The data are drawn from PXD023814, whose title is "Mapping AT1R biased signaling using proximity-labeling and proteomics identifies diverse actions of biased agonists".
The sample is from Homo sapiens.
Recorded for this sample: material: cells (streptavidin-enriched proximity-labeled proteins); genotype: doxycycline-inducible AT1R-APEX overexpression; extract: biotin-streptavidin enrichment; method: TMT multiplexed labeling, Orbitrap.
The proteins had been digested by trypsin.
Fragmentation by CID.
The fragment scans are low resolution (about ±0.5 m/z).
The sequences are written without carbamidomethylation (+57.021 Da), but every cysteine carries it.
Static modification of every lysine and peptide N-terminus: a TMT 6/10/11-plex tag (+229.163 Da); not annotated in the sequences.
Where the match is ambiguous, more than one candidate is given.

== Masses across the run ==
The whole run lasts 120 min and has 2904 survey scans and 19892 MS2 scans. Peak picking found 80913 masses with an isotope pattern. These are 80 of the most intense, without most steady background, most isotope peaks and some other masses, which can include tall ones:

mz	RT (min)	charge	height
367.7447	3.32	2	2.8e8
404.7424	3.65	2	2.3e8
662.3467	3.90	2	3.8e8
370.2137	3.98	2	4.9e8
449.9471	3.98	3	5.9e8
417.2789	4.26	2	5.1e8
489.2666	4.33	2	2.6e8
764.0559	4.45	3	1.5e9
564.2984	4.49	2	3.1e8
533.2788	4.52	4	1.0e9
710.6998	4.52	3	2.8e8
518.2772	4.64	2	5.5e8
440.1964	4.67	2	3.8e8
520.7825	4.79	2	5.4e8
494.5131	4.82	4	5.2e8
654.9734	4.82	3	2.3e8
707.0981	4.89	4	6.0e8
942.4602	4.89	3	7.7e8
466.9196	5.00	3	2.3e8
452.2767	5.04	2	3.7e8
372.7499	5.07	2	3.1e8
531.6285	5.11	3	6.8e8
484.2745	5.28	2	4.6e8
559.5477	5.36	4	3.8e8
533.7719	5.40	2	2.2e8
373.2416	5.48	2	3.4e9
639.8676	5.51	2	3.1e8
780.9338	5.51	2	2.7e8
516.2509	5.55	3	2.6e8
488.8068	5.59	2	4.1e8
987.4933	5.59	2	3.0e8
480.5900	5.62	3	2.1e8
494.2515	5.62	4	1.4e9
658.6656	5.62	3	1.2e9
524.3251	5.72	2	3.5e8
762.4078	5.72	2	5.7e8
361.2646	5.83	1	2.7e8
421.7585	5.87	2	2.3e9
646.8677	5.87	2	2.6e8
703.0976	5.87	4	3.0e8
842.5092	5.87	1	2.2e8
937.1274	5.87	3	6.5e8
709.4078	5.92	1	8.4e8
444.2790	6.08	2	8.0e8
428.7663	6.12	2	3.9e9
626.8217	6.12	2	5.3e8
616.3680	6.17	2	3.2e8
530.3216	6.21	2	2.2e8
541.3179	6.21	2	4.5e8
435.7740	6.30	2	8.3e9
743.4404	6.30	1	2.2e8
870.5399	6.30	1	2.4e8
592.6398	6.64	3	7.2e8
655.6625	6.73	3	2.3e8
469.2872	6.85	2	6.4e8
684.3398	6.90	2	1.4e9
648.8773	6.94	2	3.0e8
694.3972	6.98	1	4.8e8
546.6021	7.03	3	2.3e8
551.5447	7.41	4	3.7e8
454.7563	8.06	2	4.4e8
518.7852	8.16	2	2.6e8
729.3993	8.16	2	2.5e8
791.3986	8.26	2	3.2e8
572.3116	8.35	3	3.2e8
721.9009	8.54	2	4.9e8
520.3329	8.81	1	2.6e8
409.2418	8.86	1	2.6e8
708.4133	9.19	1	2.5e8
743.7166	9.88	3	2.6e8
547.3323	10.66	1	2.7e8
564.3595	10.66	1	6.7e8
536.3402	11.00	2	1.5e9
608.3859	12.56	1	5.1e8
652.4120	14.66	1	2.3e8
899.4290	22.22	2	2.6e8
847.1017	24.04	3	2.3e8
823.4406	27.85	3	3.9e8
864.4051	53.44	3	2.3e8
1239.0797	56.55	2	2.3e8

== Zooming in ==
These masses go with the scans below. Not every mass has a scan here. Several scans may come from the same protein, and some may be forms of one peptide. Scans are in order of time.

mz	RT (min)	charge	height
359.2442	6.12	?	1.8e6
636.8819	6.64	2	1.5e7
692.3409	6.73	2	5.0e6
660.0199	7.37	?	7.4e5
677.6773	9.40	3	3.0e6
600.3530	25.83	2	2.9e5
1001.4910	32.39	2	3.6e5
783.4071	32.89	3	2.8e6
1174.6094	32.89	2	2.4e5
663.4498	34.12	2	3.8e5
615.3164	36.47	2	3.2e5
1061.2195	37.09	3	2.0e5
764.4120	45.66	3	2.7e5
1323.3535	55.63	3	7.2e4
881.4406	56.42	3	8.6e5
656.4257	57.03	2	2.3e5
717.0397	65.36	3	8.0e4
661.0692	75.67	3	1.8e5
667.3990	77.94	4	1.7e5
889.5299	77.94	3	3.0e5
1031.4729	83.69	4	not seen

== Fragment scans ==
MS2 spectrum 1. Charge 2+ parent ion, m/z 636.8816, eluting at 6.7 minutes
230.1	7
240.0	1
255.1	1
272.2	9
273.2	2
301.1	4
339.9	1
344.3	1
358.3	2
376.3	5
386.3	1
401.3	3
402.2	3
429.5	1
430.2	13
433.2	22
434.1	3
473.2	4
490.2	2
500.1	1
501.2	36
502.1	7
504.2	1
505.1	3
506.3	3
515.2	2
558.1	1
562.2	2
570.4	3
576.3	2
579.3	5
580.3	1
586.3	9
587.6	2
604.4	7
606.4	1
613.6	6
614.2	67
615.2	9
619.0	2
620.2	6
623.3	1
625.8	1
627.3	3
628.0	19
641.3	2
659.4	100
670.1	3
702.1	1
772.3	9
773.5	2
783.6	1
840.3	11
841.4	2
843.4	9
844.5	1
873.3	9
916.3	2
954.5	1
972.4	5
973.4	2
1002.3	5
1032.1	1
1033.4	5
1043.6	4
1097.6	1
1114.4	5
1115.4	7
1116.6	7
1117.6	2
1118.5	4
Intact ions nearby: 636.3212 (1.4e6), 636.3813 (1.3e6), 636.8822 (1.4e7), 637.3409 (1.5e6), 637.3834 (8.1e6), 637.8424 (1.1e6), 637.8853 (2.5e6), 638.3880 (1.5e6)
Best candidate: AEAIPEGK
Confidence: secure
Source protein: G protein-regulated inducer of neurite outgrowth 1 (GPRIN1, Q7Z2K8)
Annotated peaks: 376.3 [y1+]; 433.2 [y2+]; 562.2 [y3+]; 659.4 [y4+]; 772.3 [y5+]; 843.4 [y6+]; 972.4 [y7+]; 301.1 [b1+]; 430.2 [b2+]; 501.2 [b3+]; 614.2 [b4+]; 840.3 [b6+]; 358.3 [y1-H2O+]; 473.2 [a3+]; 586.3 [a4+]; 628.0 [precursor-H2O++]; 434.1 [y2+ isotope]; 502.1 [b3+ isotope]; 615.2 [b4+ isotope]; 773.5 [y5+ isotope]; 841.4 [b6+ isotope]; 844.5 [y6+ isotope]; 973.4 [y7+ isotope]

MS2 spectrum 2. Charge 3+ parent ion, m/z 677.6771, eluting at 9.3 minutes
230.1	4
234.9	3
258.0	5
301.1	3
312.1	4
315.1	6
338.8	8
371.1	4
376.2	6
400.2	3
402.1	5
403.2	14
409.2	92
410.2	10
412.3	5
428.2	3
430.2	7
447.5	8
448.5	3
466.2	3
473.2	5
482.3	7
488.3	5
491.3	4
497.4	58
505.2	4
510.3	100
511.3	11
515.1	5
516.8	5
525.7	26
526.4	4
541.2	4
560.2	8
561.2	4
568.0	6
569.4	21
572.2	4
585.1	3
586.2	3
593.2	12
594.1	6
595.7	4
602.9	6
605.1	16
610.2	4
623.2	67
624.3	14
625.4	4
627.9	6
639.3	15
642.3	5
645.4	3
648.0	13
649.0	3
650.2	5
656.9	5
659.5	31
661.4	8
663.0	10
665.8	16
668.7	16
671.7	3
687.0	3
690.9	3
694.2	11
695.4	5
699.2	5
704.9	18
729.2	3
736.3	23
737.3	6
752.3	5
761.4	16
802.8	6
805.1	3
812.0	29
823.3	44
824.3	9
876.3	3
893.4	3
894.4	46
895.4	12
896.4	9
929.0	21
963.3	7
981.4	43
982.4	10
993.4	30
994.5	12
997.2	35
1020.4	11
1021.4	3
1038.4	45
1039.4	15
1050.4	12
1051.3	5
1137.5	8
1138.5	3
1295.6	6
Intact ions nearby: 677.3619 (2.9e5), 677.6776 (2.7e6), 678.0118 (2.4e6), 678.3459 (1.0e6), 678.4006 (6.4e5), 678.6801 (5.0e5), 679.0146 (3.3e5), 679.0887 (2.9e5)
Best candidate: AEYTEASGPCILTPHR
Confidence: secure
Source protein: 2-aminoethanethiol dioxygenase (ADO, Q96SZ5)
Annotated peaks: 312.1 [y2+]; 409.2 [y3+]; 510.3 [y4+]; 623.2 [y5+]; 736.3 [y6+]; 896.4 [y7+]; 993.4 [y8+]; 497.4 [y8++]; 1050.4 [y9+]; 525.7 [y9++]; 1137.5 [y10+]; 569.4 [y10++]; 605.1 [y11++]; 301.1 [b1+]; 430.2 [b2+]; 593.2 [b3+]; 694.2 [b4+]; 823.3 [b5+]; 894.4 [b6+]; 981.4 [b7+]; 1038.4 [b8+]; 648.0 [b10++]; 704.9 [b11++]; 761.4 [b12++]; 812.0 [b13++]; 929.0 [b15++]; 876.3 [b6-H2O+]; 1020.4 [b8-H2O+]; 639.3 [b10-H2O++]; 402.1 [a2+]; 410.2 [y3+ isotope]; 511.3 [y4+ isotope]; 624.3 [y5+ isotope]; 737.3 [y6+ isotope]; 824.3 [b5+ isotope]; 895.4 [b6+ isotope]; 982.4 [b7+ isotope]; 994.5 [y8+ isotope]; 1021.4 [b8-H2O+ isotope]; 1039.4 [b8+ isotope]; 1051.3 [y9+ isotope]; 1138.5 [y10+ isotope]

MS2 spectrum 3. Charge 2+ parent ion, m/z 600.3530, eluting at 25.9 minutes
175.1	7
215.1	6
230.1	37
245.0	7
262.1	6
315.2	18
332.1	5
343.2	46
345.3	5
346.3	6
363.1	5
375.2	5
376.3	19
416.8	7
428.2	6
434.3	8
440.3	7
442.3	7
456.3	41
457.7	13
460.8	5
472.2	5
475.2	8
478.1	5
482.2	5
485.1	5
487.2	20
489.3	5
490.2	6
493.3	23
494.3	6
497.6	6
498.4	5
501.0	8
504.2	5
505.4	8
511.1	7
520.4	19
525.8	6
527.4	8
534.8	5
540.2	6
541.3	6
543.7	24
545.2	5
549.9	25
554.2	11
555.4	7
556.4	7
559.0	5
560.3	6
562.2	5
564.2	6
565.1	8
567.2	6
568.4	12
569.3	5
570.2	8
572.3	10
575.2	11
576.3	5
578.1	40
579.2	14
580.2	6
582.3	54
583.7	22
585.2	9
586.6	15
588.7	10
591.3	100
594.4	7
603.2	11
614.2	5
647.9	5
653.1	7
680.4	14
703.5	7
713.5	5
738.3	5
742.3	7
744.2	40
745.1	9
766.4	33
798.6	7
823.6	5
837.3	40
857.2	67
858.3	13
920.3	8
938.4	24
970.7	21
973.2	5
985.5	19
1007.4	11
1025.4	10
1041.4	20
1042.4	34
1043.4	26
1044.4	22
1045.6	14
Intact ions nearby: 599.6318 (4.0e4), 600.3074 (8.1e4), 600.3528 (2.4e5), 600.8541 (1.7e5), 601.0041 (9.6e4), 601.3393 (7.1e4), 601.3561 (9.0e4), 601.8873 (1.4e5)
Best candidate: LLFYATSR
Confidence: secure
Source protein: Zinc finger CCCH-type antiviral protein 1 (ZC3HAV1, Q7Z2W4)
Annotated peaks: 175.1 [y1+]; 262.1 [y2+]; 363.1 [y3+]; 434.3 [y4+]; 744.2 [y6+]; 857.2 [y7+]; 343.2 [b1+]; 456.3 [b2+]; 603.2 [b3+]; 766.4 [b4+]; 837.3 [b5+]; 938.4 [b6+]; 1025.4 [b7+]; 245.0 [y2-NH3+]; 585.2 [b3-H2O+]; 1007.4 [b7-H2O+]; 315.2 [a1+]; 428.2 [a2+]; 575.2 [a3+]; 591.3 [precursor-H2O++]; 745.1 [y6+ isotope]; 858.3 [y7+ isotope]

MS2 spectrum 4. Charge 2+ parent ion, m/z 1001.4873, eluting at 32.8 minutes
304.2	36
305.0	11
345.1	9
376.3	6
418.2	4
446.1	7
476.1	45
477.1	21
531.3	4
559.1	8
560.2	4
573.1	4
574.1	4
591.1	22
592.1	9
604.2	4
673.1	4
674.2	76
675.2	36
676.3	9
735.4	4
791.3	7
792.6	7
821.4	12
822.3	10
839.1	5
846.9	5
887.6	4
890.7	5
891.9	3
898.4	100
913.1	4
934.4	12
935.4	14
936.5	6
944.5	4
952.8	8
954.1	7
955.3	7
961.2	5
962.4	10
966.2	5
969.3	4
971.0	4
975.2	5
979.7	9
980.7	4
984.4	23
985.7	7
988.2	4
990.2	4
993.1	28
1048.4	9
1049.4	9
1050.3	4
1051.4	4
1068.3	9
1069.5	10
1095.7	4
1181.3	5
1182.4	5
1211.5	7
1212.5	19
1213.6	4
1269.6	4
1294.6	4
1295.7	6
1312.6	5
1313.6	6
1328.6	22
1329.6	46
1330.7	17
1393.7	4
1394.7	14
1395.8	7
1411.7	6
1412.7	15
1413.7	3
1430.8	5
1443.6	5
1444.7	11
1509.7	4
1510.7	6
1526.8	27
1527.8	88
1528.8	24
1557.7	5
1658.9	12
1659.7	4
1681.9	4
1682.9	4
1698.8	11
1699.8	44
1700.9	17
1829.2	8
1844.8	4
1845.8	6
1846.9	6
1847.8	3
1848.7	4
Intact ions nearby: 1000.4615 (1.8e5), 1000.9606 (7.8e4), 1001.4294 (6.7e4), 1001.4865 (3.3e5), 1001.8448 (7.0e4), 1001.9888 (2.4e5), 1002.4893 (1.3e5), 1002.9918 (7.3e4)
Best candidate: DTIDFLNYTVN[Deamidated]GDER
Confidence: secure
Source protein: Epidermal growth factor receptor kinase substrate 8 (EPS8, Q12929)
Annotated peaks: 304.2 [y2+]; 476.1 [y4+]; 591.1 [y5+]; 791.3 [y7+]; 1068.3 [y9+]; 1181.3 [y10+]; 1328.6 [y11+]; 1443.6 [y12+]; 345.1 [b1+]; 446.1 [b2+]; 559.1 [b3+]; 674.2 [b4+]; 821.4 [b5+]; 934.4 [b6+]; 1048.4 [b7+]; 1211.5 [b8+]; 1312.6 [b9+]; 1411.7 [b10+]; 1526.8 [b11+]; 1698.8 [b13+]; 573.1 [y5-H2O+]; 1294.6 [b9-H2O+]; 1295.7 [b9-NH3+]; 1393.7 [b10-H2O+]; 1394.7 [b10-NH3+]; 1509.7 [b11-NH3+]; 418.2 [a2+]; 531.3 [a3+]; 560.2 [b3+ isotope]; 592.1 [y5+ isotope]; 675.2 [b4+ isotope]; 1182.4 [y10+ isotope]; 1395.8 [b10-NH3+ isotope]

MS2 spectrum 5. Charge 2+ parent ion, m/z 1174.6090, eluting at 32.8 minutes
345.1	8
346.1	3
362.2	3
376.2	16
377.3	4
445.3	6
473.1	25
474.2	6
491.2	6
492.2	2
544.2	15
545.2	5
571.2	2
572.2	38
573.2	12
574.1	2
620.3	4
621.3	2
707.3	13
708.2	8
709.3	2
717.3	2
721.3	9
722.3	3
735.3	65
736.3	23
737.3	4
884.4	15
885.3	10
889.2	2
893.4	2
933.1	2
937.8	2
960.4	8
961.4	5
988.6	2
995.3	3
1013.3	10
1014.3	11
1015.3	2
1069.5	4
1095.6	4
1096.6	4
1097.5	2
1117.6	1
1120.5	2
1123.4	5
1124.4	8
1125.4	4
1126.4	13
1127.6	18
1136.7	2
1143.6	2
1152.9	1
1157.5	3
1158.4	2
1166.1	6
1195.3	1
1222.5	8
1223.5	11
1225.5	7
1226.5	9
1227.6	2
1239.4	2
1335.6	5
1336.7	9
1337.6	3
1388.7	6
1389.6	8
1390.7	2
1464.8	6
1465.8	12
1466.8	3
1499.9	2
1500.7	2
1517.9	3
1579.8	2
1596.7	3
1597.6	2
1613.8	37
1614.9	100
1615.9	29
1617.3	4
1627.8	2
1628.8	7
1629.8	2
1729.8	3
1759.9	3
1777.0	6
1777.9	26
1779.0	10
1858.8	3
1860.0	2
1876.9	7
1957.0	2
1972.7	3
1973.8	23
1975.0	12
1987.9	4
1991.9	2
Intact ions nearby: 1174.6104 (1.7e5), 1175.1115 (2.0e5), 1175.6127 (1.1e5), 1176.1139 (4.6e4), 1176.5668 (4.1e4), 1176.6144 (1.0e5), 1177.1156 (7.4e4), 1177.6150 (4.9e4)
Best candidate: DQVYPQYVIEYTEDK
Confidence: secure
Source protein: Zinc finger CCCH-type antiviral protein 1 (ZC3HAV1, Q7Z2W4)
Annotated peaks: 376.2 [y1+]; 491.2 [y2+]; 620.3 [y3+]; 721.3 [y4+]; 884.4 [y5+]; 1013.3 [y6+]; 1126.4 [y7+]; 1225.5 [y8+]; 1388.7 [y9+]; 1613.8 [y11+]; 345.1 [b1+]; 473.1 [b2+]; 572.2 [b3+]; 735.3 [b4+]; 960.4 [b6+]; 1123.4 [b7+]; 1222.5 [b8+]; 1335.6 [b9+]; 1464.8 [b10+]; 1627.8 [b11+]; 995.3 [y6-H2O+]; 1596.7 [y11-NH3+]; 1759.9 [y12-NH3+]; 1858.8 [y13-NH3+]; 717.3 [b4-H2O+]; 445.3 [a2+]; 544.2 [a3+]; 707.3 [a4+]; 377.3 [y1+ isotope]; 492.2 [y2+ isotope]; 573.2 [b3+ isotope]; 621.3 [y3+ isotope]; 722.3 [y4+ isotope]; 736.3 [b4+ isotope]; 885.3 [y5+ isotope]; 961.4 [b6+ isotope]; 1597.6 [y11-NH3+ isotope]; 1860.0 [y13-NH3+ isotope]

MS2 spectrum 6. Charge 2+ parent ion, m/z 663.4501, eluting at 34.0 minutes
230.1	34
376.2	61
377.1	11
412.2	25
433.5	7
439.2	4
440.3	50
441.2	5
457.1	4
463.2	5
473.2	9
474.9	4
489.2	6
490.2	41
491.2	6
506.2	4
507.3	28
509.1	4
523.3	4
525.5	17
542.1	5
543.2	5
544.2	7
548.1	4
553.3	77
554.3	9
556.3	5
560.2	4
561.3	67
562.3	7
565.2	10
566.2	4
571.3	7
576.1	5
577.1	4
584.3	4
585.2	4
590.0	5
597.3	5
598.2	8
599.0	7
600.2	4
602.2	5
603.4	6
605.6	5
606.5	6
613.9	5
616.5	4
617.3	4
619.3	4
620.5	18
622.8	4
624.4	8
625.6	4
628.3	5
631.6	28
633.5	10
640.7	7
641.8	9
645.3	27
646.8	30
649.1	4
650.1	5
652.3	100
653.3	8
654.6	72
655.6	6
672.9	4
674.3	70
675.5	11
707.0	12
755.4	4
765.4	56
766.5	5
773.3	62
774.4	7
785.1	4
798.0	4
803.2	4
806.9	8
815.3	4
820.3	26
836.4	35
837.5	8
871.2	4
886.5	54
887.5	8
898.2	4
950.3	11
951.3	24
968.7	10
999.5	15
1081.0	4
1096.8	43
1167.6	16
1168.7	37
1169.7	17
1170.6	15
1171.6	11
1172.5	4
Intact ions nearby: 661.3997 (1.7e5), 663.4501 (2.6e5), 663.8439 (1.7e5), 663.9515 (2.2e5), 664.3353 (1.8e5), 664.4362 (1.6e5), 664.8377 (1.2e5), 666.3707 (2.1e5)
Best candidate: PILVLANK
Confidence: probable
Lower-ranked matches: PLLVIANK [outside chance]
Source protein: ADP-ribosylation factor-like protein 13B (ARL13B, Q3SXY8) (or a close relative)
Annotated peaks (top candidate): 376.2 [y1+]; 490.2 [y2+]; 561.3 [y3+]; 674.3 [y4+]; 773.3 [y5+]; 886.5 [y6+]; 999.5 [y7+]; 440.3 [b2+]; 553.3 [b3+]; 652.3 [b4+]; 765.4 [b5+]; 836.4 [b6+]; 473.2 [y2-NH3+]; 544.2 [y3-NH3+]; 755.4 [y5-H2O+]; 412.2 [a2+]; 624.4 [a4+]; 654.6 [precursor-H2O++]; 377.1 [y1+ isotope]; 441.2 [b2+ isotope]; 491.2 [y2+ isotope]; 554.3 [b3+ isotope]; 562.3 [y3+ isotope]; 653.3 [b4+ isotope]; 675.5 [y4+ isotope]; 766.5 [b5+ isotope]; 774.4 [y5+ isotope]; 837.5 [b6+ isotope]; 887.5 [y6+ isotope]

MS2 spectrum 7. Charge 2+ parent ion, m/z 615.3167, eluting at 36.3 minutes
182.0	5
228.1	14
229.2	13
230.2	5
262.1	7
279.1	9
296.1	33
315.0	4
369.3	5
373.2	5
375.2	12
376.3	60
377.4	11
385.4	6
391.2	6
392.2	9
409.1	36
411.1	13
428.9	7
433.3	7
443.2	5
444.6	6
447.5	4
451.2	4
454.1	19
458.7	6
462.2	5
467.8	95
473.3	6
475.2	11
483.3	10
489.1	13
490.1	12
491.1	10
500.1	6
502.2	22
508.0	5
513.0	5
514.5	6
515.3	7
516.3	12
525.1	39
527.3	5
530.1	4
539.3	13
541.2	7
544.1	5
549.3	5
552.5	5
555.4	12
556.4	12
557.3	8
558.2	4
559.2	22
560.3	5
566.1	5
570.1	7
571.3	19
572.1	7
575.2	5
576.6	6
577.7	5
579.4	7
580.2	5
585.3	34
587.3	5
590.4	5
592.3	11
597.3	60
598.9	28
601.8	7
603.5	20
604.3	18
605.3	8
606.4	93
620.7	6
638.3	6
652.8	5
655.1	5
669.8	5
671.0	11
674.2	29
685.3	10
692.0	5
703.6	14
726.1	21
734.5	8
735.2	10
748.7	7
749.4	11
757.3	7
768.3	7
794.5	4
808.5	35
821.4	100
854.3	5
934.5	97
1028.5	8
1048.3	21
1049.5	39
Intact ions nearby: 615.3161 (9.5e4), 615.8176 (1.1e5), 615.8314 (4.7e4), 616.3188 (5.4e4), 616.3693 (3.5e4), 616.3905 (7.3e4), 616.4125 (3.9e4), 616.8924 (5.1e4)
Compared with scan 4, the neutral mass is about 772.34 Da lighter. The peaks in common include that scan's b3+, b4+, b5+, b6+ and b7+. Moved by the same mass: that scan's y9+ to 296.1 (y2+ here), y10+ to 409.1 (y3+ here), y12+ to 671.0 (y5+ here).
Best candidate: DTIDFLNY
Confidence: probable
Source protein: Epidermal growth factor receptor kinase substrate 8 (EPS8, Q12929)
Annotated peaks: 182.0 [y1+]; 296.1 [y2+]; 409.1 [y3+]; 671.0 [y5+]; 559.2 [b3+]; 674.2 [b4+]; 821.4 [b5+]; 934.5 [b6+]; 1048.3 [b7+]; 279.1 [y2-NH3+]; 391.2 [y3-H2O+]; 392.2 [y3-NH3+]; 539.3 [y4-NH3+]; 541.2 [b3-H2O+]; 606.4 [precursor-H2O++]; 560.3 [b3+ isotope]

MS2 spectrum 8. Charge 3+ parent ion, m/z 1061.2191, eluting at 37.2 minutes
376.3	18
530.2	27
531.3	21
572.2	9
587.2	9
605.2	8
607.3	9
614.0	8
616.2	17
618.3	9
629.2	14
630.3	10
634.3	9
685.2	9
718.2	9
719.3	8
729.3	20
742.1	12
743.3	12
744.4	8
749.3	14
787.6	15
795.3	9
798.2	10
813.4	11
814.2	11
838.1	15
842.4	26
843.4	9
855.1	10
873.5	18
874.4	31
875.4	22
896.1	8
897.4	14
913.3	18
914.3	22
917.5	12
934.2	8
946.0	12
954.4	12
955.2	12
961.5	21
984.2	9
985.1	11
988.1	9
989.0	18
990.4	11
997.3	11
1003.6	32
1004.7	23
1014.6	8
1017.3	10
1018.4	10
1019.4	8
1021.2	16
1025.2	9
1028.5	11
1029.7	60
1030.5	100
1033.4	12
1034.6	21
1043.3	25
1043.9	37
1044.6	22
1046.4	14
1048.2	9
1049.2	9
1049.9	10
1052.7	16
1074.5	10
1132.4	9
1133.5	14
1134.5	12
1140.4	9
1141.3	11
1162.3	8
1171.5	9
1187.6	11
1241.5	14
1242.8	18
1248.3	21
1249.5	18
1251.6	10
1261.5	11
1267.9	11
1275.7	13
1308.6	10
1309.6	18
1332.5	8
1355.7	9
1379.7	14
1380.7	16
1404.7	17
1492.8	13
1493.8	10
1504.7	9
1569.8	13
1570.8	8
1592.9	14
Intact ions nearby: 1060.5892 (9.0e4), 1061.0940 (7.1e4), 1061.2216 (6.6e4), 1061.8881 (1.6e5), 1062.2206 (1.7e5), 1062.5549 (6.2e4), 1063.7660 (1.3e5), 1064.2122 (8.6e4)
Best candidate: GTEVILACNSGPALNDVTHSESLIVAER
Confidence: secure
Source protein: 4'-phosphopantetheine phosphatase (PANK4, Q9NVE7)
Annotated peaks: 587.2 [y5+]; 1003.6 [y9+]; 1140.4 [y10+]; 1569.8 [y14+]; 954.4 [y18++]; 616.2 [b4+]; 729.3 [b5+]; 842.4 [b6+]; 1187.6 [b9+]; 1133.5 [b20++]; 1162.3 [y22-NH3++]; 1241.5 [y11+ or b22++]; 843.4 [b6+ isotope]; 1004.7 [y9+ isotope]; 1570.8 [y14+ isotope]

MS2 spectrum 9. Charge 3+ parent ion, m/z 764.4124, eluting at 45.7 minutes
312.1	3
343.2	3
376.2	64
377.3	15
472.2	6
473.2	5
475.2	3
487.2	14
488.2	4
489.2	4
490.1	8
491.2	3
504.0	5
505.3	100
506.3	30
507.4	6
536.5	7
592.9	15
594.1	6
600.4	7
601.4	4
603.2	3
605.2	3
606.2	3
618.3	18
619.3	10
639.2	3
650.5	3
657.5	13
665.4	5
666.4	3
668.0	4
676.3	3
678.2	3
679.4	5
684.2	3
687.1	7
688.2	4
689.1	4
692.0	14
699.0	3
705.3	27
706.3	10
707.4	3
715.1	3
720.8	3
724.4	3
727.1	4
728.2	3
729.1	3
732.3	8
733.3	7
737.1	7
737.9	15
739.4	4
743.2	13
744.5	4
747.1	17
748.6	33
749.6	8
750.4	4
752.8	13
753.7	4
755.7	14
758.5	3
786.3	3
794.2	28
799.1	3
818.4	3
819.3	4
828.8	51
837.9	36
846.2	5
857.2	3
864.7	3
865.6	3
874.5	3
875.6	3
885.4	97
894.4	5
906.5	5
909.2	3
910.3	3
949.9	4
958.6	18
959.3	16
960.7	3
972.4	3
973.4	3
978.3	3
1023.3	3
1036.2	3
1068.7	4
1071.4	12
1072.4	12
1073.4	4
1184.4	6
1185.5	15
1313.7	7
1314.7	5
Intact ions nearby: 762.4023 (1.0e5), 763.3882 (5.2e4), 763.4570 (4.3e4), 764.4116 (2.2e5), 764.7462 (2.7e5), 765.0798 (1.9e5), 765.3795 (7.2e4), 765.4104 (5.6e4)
Best candidate: EGALGEADVIECLSLEK
Confidence: secure
Source protein: ADP-ribosylation factor-like protein 13B (ARL13B, Q3SXY8)
Annotated peaks: 376.2 [y1+]; 505.3 [y2+]; 618.3 [y3+]; 705.3 [y4+]; 818.4 [y5+]; 978.3 [y6+]; 786.3 [b6+]; 972.4 [b8+]; 1071.4 [b9+]; 592.9 [b10++]; 1313.7 [b11+]; 794.2 [b13++]; 837.9 [b14++]; 958.6 [b16++]; 657.5 [b11++ or b5+]; 377.3 [y1+ isotope]; 506.3 [y2+ isotope]; 619.3 [y3+ isotope]; 706.3 [y4+ isotope]; 1314.7 [b11+ isotope]

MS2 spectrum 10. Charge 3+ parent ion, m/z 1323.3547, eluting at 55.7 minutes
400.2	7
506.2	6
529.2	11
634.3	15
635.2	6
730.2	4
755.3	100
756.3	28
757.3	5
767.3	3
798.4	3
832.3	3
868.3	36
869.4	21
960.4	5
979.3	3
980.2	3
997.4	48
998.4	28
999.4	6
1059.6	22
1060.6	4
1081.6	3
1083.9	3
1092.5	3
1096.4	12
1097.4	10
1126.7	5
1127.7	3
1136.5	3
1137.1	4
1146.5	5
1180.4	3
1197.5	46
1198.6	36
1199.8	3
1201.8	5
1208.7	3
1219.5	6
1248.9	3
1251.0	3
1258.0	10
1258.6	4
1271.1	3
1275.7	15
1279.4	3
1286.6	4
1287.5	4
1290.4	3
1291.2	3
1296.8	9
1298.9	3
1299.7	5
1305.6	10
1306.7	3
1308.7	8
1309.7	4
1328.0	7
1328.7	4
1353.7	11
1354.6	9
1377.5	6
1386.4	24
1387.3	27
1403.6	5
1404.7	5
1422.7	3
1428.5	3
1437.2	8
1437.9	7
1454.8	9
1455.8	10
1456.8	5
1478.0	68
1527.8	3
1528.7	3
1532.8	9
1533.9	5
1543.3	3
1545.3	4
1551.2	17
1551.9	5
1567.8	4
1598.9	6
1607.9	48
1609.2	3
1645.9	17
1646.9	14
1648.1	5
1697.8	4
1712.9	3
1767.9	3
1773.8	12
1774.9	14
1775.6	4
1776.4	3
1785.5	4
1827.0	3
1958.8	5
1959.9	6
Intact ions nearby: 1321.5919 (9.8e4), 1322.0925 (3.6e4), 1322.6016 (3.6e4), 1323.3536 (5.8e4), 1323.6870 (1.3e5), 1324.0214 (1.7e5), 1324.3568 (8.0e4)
Best candidate: YLQPTQVSEQEIQGQELAELTGVTVELPEEPQR
Confidence: secure
Source protein: Tumor necrosis factor receptor superfamily member 10D (TNFRSF10D, Q9UBN6)
Annotated peaks: 400.2 [y3+]; 529.2 [y4+]; 755.3 [y6+]; 868.3 [y7+]; 997.4 [y8+]; 1096.4 [y9+]; 1197.5 [y10+]; 1296.8 [y11+]; 1353.7 [y12+]; 1454.8 [y13+]; 1567.8 [y14+]; 1767.9 [y16+]; 506.2 [b2+]; 634.3 [b3+]; 960.4 [b6+]; 1059.6 [b7+]; 1146.5 [b8+]; 1275.7 [b9+]; 1403.6 [b10+]; 1532.8 [b11+]; 1645.9 [b12+]; 1773.8 [b13+]; 1136.5 [b18++]; 1258.0 [b20++]; 1386.4 [b23++]; 1551.2 [b26++]; 1258.6 [b9-NH3+]; 635.2 [b3+ isotope]; 756.3 [y6+ isotope]; 869.4 [y7+ isotope]; 998.4 [y8+ isotope]; 1060.6 [b7+ isotope]; 1198.6 [y10+ isotope]; 1354.6 [y12+ isotope]; 1404.7 [b10+ isotope]; 1533.9 [b11+ isotope]; 1646.9 [b12+ isotope]; 1774.9 [b13+ isotope]

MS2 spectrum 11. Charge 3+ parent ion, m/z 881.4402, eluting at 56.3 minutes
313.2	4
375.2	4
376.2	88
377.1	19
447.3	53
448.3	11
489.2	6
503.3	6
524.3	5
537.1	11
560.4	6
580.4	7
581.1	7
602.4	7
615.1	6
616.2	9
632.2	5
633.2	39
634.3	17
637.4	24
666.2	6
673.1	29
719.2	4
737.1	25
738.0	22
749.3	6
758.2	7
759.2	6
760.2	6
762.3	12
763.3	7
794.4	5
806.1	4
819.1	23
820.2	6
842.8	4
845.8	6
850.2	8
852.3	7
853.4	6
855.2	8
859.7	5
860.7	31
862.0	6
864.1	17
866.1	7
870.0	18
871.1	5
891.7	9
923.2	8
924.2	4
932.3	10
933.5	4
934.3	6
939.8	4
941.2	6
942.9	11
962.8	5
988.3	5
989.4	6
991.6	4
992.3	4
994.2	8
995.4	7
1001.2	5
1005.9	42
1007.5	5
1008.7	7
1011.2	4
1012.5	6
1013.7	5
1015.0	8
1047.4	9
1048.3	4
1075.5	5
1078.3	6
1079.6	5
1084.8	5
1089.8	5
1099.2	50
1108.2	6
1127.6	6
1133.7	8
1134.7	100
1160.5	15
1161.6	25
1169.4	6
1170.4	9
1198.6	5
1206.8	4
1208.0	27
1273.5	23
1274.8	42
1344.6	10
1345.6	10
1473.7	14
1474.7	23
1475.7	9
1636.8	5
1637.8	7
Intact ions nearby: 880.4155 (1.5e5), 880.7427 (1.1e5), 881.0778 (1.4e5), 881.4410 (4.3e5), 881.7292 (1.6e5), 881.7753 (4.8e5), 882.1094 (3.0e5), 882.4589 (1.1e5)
Best candidate: VCDNTLDIIAEYDEEWAK
Confidence: secure
Source protein: Kinesin-associated protein 3 (KIFAP3, Q92845)
Annotated peaks: 376.2 [y1+]; 447.3 [y2+]; 633.2 [y3+]; 762.3 [y4+]; 1169.4 [y7+]; 489.2 [b2+]; 932.3 [b6+]; 1047.4 [b7+]; 1160.5 [b8+]; 1273.5 [b9+]; 637.4 [b9++]; 1344.6 [b10+]; 673.1 [b10++]; 1473.7 [b11+]; 737.1 [b11++]; 1636.8 [b12+]; 819.1 [b12++]; 1005.9 [b15++]; 616.2 [y3-NH3+]; 989.4 [y6-NH3+]; 377.1 [y1+ isotope]; 448.3 [y2+ isotope]; 634.3 [y3+ isotope]; 763.3 [y4+ isotope]; 933.5 [b6+ isotope]; 1048.3 [b7+ isotope]; 1345.6 [b10+ isotope]

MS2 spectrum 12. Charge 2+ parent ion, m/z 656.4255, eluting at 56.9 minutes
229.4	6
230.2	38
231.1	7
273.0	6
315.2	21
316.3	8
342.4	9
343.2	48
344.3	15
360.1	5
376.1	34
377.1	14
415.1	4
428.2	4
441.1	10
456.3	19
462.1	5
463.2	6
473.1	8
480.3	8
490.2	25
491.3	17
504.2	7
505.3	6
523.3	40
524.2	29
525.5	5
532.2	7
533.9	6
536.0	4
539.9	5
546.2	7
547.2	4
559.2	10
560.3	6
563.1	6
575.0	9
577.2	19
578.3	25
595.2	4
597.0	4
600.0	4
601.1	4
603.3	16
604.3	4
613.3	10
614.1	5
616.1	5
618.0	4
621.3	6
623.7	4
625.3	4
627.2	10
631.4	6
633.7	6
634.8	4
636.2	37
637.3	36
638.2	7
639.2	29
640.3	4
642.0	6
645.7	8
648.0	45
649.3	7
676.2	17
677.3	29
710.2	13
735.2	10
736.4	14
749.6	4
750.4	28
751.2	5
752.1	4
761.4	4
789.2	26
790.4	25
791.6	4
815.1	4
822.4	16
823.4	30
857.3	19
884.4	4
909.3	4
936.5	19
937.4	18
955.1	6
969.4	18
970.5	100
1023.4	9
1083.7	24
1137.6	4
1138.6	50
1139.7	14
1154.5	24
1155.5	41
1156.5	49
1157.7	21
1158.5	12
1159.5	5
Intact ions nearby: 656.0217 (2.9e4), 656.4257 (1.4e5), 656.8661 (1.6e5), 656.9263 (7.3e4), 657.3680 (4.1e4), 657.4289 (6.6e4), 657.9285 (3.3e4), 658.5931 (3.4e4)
Best candidate: LFSVIFK
Confidence: secure
Source protein: 4'-phosphopantetheine phosphatase (PANK4, Q9NVE7)
Annotated peaks: 376.1 [y1+]; 523.3 [y2+]; 636.2 [y3+]; 735.2 [y4+]; 822.4 [y5+]; 969.4 [y6+]; 343.2 [b1+]; 490.2 [b2+]; 577.2 [b3+]; 676.2 [b4+]; 789.2 [b5+]; 936.5 [b6+]; 559.2 [b3-H2O+]; 315.2 [a1+]; 462.1 [a2+]

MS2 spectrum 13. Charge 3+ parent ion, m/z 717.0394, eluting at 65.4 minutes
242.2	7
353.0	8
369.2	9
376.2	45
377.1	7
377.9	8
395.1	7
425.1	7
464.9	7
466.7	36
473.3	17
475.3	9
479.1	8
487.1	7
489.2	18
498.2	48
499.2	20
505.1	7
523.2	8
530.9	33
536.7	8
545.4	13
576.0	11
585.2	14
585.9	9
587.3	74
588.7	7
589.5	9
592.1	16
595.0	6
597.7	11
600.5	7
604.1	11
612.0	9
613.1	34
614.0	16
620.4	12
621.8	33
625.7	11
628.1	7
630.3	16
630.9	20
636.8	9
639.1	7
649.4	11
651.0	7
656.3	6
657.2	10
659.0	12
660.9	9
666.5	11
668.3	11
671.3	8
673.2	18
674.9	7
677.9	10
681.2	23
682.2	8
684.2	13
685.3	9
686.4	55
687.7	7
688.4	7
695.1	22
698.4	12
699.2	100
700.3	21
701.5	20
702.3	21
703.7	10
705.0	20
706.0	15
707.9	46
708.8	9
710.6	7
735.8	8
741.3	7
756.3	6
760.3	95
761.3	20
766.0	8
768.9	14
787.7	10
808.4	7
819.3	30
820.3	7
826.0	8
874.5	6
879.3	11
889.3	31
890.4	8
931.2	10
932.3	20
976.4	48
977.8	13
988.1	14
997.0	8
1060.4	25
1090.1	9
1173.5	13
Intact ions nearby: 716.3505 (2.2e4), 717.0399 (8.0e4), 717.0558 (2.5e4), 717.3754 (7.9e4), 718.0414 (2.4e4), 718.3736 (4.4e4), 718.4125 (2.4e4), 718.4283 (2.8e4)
Best candidate: VEDDMLQLSEFDPLLR
Confidence: secure
Source protein: E3 ubiquitin-protein ligase RNF31 (RNF31, Q96EP0)
Annotated peaks: 498.2 [y4+]; 613.1 [y5+]; 760.3 [y6+]; 889.3 [y7+]; 976.4 [y8+]; 545.4 [y9++]; 819.3 [b5+]; 932.3 [b6+]; 466.7 [b6++]; 1060.4 [b7+]; 530.9 [b7++]; 1173.5 [b8+]; 587.3 [b8++]; 630.9 [b9++]; 768.9 [b11++]; 988.1 [b15++]; 621.8 [b9-H2O++]; 686.4 [b10-H2O++]; 499.2 [y4+ isotope]; 614.0 [y5+ isotope]; 761.3 [y6+ isotope]; 820.3 [b5+ isotope]; 890.4 [y7+ isotope]

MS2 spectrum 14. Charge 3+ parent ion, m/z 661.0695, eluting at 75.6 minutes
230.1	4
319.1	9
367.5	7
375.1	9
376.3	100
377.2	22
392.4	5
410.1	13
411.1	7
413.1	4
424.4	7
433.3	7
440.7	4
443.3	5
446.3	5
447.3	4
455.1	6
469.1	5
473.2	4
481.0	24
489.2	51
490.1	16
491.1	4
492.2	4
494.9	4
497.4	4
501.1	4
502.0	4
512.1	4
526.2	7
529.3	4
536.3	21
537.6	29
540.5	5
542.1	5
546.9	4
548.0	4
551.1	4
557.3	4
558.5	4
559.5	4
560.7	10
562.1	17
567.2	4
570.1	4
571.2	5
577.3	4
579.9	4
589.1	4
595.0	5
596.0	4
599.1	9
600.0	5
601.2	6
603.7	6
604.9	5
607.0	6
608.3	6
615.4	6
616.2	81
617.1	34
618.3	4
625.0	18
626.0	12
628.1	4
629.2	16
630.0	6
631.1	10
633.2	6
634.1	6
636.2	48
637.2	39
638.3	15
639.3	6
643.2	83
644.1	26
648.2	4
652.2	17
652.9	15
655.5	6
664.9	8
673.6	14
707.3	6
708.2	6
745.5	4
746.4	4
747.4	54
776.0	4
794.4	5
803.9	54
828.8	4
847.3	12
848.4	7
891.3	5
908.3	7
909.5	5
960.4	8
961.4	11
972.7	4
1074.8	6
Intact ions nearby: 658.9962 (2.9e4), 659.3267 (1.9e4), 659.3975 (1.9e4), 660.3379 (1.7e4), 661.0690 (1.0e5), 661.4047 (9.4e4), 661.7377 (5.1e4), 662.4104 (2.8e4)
Best candidate: YPFPILINSAFLK
Confidence: secure
Source protein: Integrator complex subunit 7 (INTS7, Q9NVH2)
Annotated peaks: 376.3 [y1+]; 489.2 [y2+]; 636.2 [y3+]; 707.3 [y4+]; 794.4 [y5+]; 847.3 [b5+]; 960.4 [b6+]; 481.0 [b6++]; 537.6 [b7++]; 673.6 [b10++]; 747.4 [b11++]; 803.9 [b12++]; 319.1 [b3++ or y3++]; 377.2 [y1+ isotope]; 848.4 [b5+ isotope]

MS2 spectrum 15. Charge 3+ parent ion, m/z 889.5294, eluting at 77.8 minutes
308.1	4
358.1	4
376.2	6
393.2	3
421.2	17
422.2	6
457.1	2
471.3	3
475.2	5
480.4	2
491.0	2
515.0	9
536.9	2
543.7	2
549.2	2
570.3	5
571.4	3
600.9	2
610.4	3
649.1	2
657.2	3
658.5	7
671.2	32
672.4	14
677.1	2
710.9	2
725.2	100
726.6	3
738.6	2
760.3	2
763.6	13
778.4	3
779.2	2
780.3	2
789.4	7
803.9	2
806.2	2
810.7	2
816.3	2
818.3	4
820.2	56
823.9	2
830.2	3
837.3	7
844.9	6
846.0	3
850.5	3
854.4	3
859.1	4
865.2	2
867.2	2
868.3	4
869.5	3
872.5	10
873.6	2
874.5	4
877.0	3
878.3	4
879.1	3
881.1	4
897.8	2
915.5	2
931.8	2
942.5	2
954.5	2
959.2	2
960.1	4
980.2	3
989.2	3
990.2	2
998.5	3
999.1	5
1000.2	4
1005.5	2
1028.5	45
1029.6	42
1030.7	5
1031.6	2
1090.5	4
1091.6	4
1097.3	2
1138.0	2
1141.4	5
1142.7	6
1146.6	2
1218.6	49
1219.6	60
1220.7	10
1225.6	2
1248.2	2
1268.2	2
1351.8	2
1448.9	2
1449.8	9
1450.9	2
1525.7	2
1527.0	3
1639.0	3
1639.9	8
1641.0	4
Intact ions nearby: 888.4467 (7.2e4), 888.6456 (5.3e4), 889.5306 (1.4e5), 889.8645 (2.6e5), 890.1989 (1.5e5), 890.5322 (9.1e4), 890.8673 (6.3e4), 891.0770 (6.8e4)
Best candidate: NILSSQSMQPPIIPLFPVVK
Confidence: secure
Source protein: Rap guanine nucleotide exchange factor 6 (RAPGEF6, Q8TEU7)
Annotated peaks: 376.2 [y1+]; 475.2 [y2+]; 671.2 [y4+]; 1028.5 [y7+]; 515.0 [y7++]; 1351.8 [y10+]; 1448.9 [y11+]; 725.2 [y11++]; 457.1 [b2+]; 570.3 [b3+]; 872.5 [b6+]; 1090.5 [b8+]; 1218.6 [b9+]; 1525.7 [b12+]; 763.6 [b12++]; 820.2 [b13++]; 998.5 [b16++]; 672.4 [y4+ isotope]; 873.6 [b6+ isotope]; 1091.6 [b8+ isotope]

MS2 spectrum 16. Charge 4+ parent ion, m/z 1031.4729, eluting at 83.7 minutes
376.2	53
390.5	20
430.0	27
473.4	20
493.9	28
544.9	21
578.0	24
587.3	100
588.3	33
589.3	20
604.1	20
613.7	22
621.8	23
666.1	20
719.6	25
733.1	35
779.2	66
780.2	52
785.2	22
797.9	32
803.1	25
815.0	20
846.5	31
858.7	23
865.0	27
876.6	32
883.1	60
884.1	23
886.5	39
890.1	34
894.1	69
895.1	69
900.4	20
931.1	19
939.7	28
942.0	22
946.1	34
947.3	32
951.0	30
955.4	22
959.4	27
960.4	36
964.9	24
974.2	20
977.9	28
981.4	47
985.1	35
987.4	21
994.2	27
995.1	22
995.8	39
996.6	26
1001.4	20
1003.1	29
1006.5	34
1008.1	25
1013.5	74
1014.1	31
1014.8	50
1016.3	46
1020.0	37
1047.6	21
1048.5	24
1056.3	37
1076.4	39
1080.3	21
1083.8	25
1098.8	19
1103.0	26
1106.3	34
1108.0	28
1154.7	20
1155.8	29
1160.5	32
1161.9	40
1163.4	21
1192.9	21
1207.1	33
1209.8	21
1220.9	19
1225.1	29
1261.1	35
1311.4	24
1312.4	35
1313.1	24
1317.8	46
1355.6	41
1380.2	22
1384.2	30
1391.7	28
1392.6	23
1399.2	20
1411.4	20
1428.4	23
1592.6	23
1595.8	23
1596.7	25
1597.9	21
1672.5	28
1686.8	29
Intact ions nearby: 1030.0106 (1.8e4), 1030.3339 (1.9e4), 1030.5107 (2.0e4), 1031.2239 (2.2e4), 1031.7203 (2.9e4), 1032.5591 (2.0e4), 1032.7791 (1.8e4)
Best candidate: DLEPWDAGELTANEELEALENDVSNGWDPNDMFR with an M+2 precursor
Confidence: favoured
Lower-ranked matches: DLEPWDAGELTAN[Deamidated]EELEALENDVSNGWDPNDMFR with an M+1 precursor [outside chance]; DLEPWDAGELTANEELEALENDVSN[Deamidated]GWDPNDMFR with an M+1 precursor [outside chance]
Source protein: Ataxin-2 (ATXN2, Q99700)
Annotated peaks (top candidate): 779.2 [y6+]; 894.1 [y7+]; 1080.3 [y8+]; 587.3 [b3+]; 1056.3 [b7+]; 1355.6 [b10+]; 1163.4 [b19++]; 666.1 [b4-H2O+]; 1154.7 [b19-H2O++]; 588.3 [b3+ isotope]

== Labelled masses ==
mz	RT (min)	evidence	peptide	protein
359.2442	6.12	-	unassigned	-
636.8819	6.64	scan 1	AEAIPEGK	GPRIN1
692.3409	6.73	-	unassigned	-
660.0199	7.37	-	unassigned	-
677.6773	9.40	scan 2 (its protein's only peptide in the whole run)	AEYTEASGPCILTPHR	ADO (rests on one peptide)
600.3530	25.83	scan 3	LLFYATSR	ZC3HAV1
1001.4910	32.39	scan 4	DTIDFLNYTVN[Deamidated]GDER	EPS8
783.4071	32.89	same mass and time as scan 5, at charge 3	DQVYPQYVIEYTEDK	ZC3HAV1
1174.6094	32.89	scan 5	DQVYPQYVIEYTEDK	ZC3HAV1
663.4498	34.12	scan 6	PILVLANK	ARL13B (or a close relative)
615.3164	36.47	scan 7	DTIDFLNY	EPS8
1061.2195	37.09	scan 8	GTEVILACNSGPALNDVTHSESLIVAER	PANK4
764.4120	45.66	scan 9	EGALGEADVIECLSLEK	ARL13B
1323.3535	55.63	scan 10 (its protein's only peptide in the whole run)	YLQPTQVSEQEIQGQELAELTGVTVELPEEPQR	TNFRSF10D (rests on one peptide)
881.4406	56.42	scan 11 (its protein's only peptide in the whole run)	VCDNTLDIIAEYDEEWAK	KIFAP3 (rests on one peptide)
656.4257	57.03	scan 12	LFSVIFK	PANK4
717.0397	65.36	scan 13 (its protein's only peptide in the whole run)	VEDDMLQLSEFDPLLR	RNF31 (rests on one peptide)
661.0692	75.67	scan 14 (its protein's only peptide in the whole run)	YPFPILINSAFLK	INTS7 (rests on one peptide)
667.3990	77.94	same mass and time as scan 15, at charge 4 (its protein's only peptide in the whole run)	NILSSQSMQPPIIPLFPVVK	RAPGEF6 (rests on one peptide)
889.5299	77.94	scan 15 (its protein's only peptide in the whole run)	NILSSQSMQPPIIPLFPVVK	RAPGEF6 (rests on one peptide)
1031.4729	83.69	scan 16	DLEPWDAGELTANEELEALENDVSNGWDPNDMFR with an M+2 precursor (uncertain)	ATXN2

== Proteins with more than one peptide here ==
- Scans 3 and 5: 2 peptides of Zinc finger CCCH-type antiviral protein 1 (ZC3HAV1, Q7Z2W4). These scans cover residues 784-791 and 883-897 of its 902 residues.
- Scans 4 and 7: 2 peptides of Epidermal growth factor receptor kinase substrate 8 (EPS8, Q12929). These scans cover residues 389-403 of its 822 residues.
- Scans 6 and 9: 2 peptides of ADP-ribosylation factor-like protein 13B (ARL13B, Q3SXY8). These scans cover residues 124-131 and 135-151 of its 428 residues. 1 of the peptides could also come from a close relative.
- Scans 8 and 12: 2 peptides of 4'-phosphopantetheine phosphatase (PANK4, Q9NVE7). These scans cover residues 644-671 and 761-767 of its 773 residues.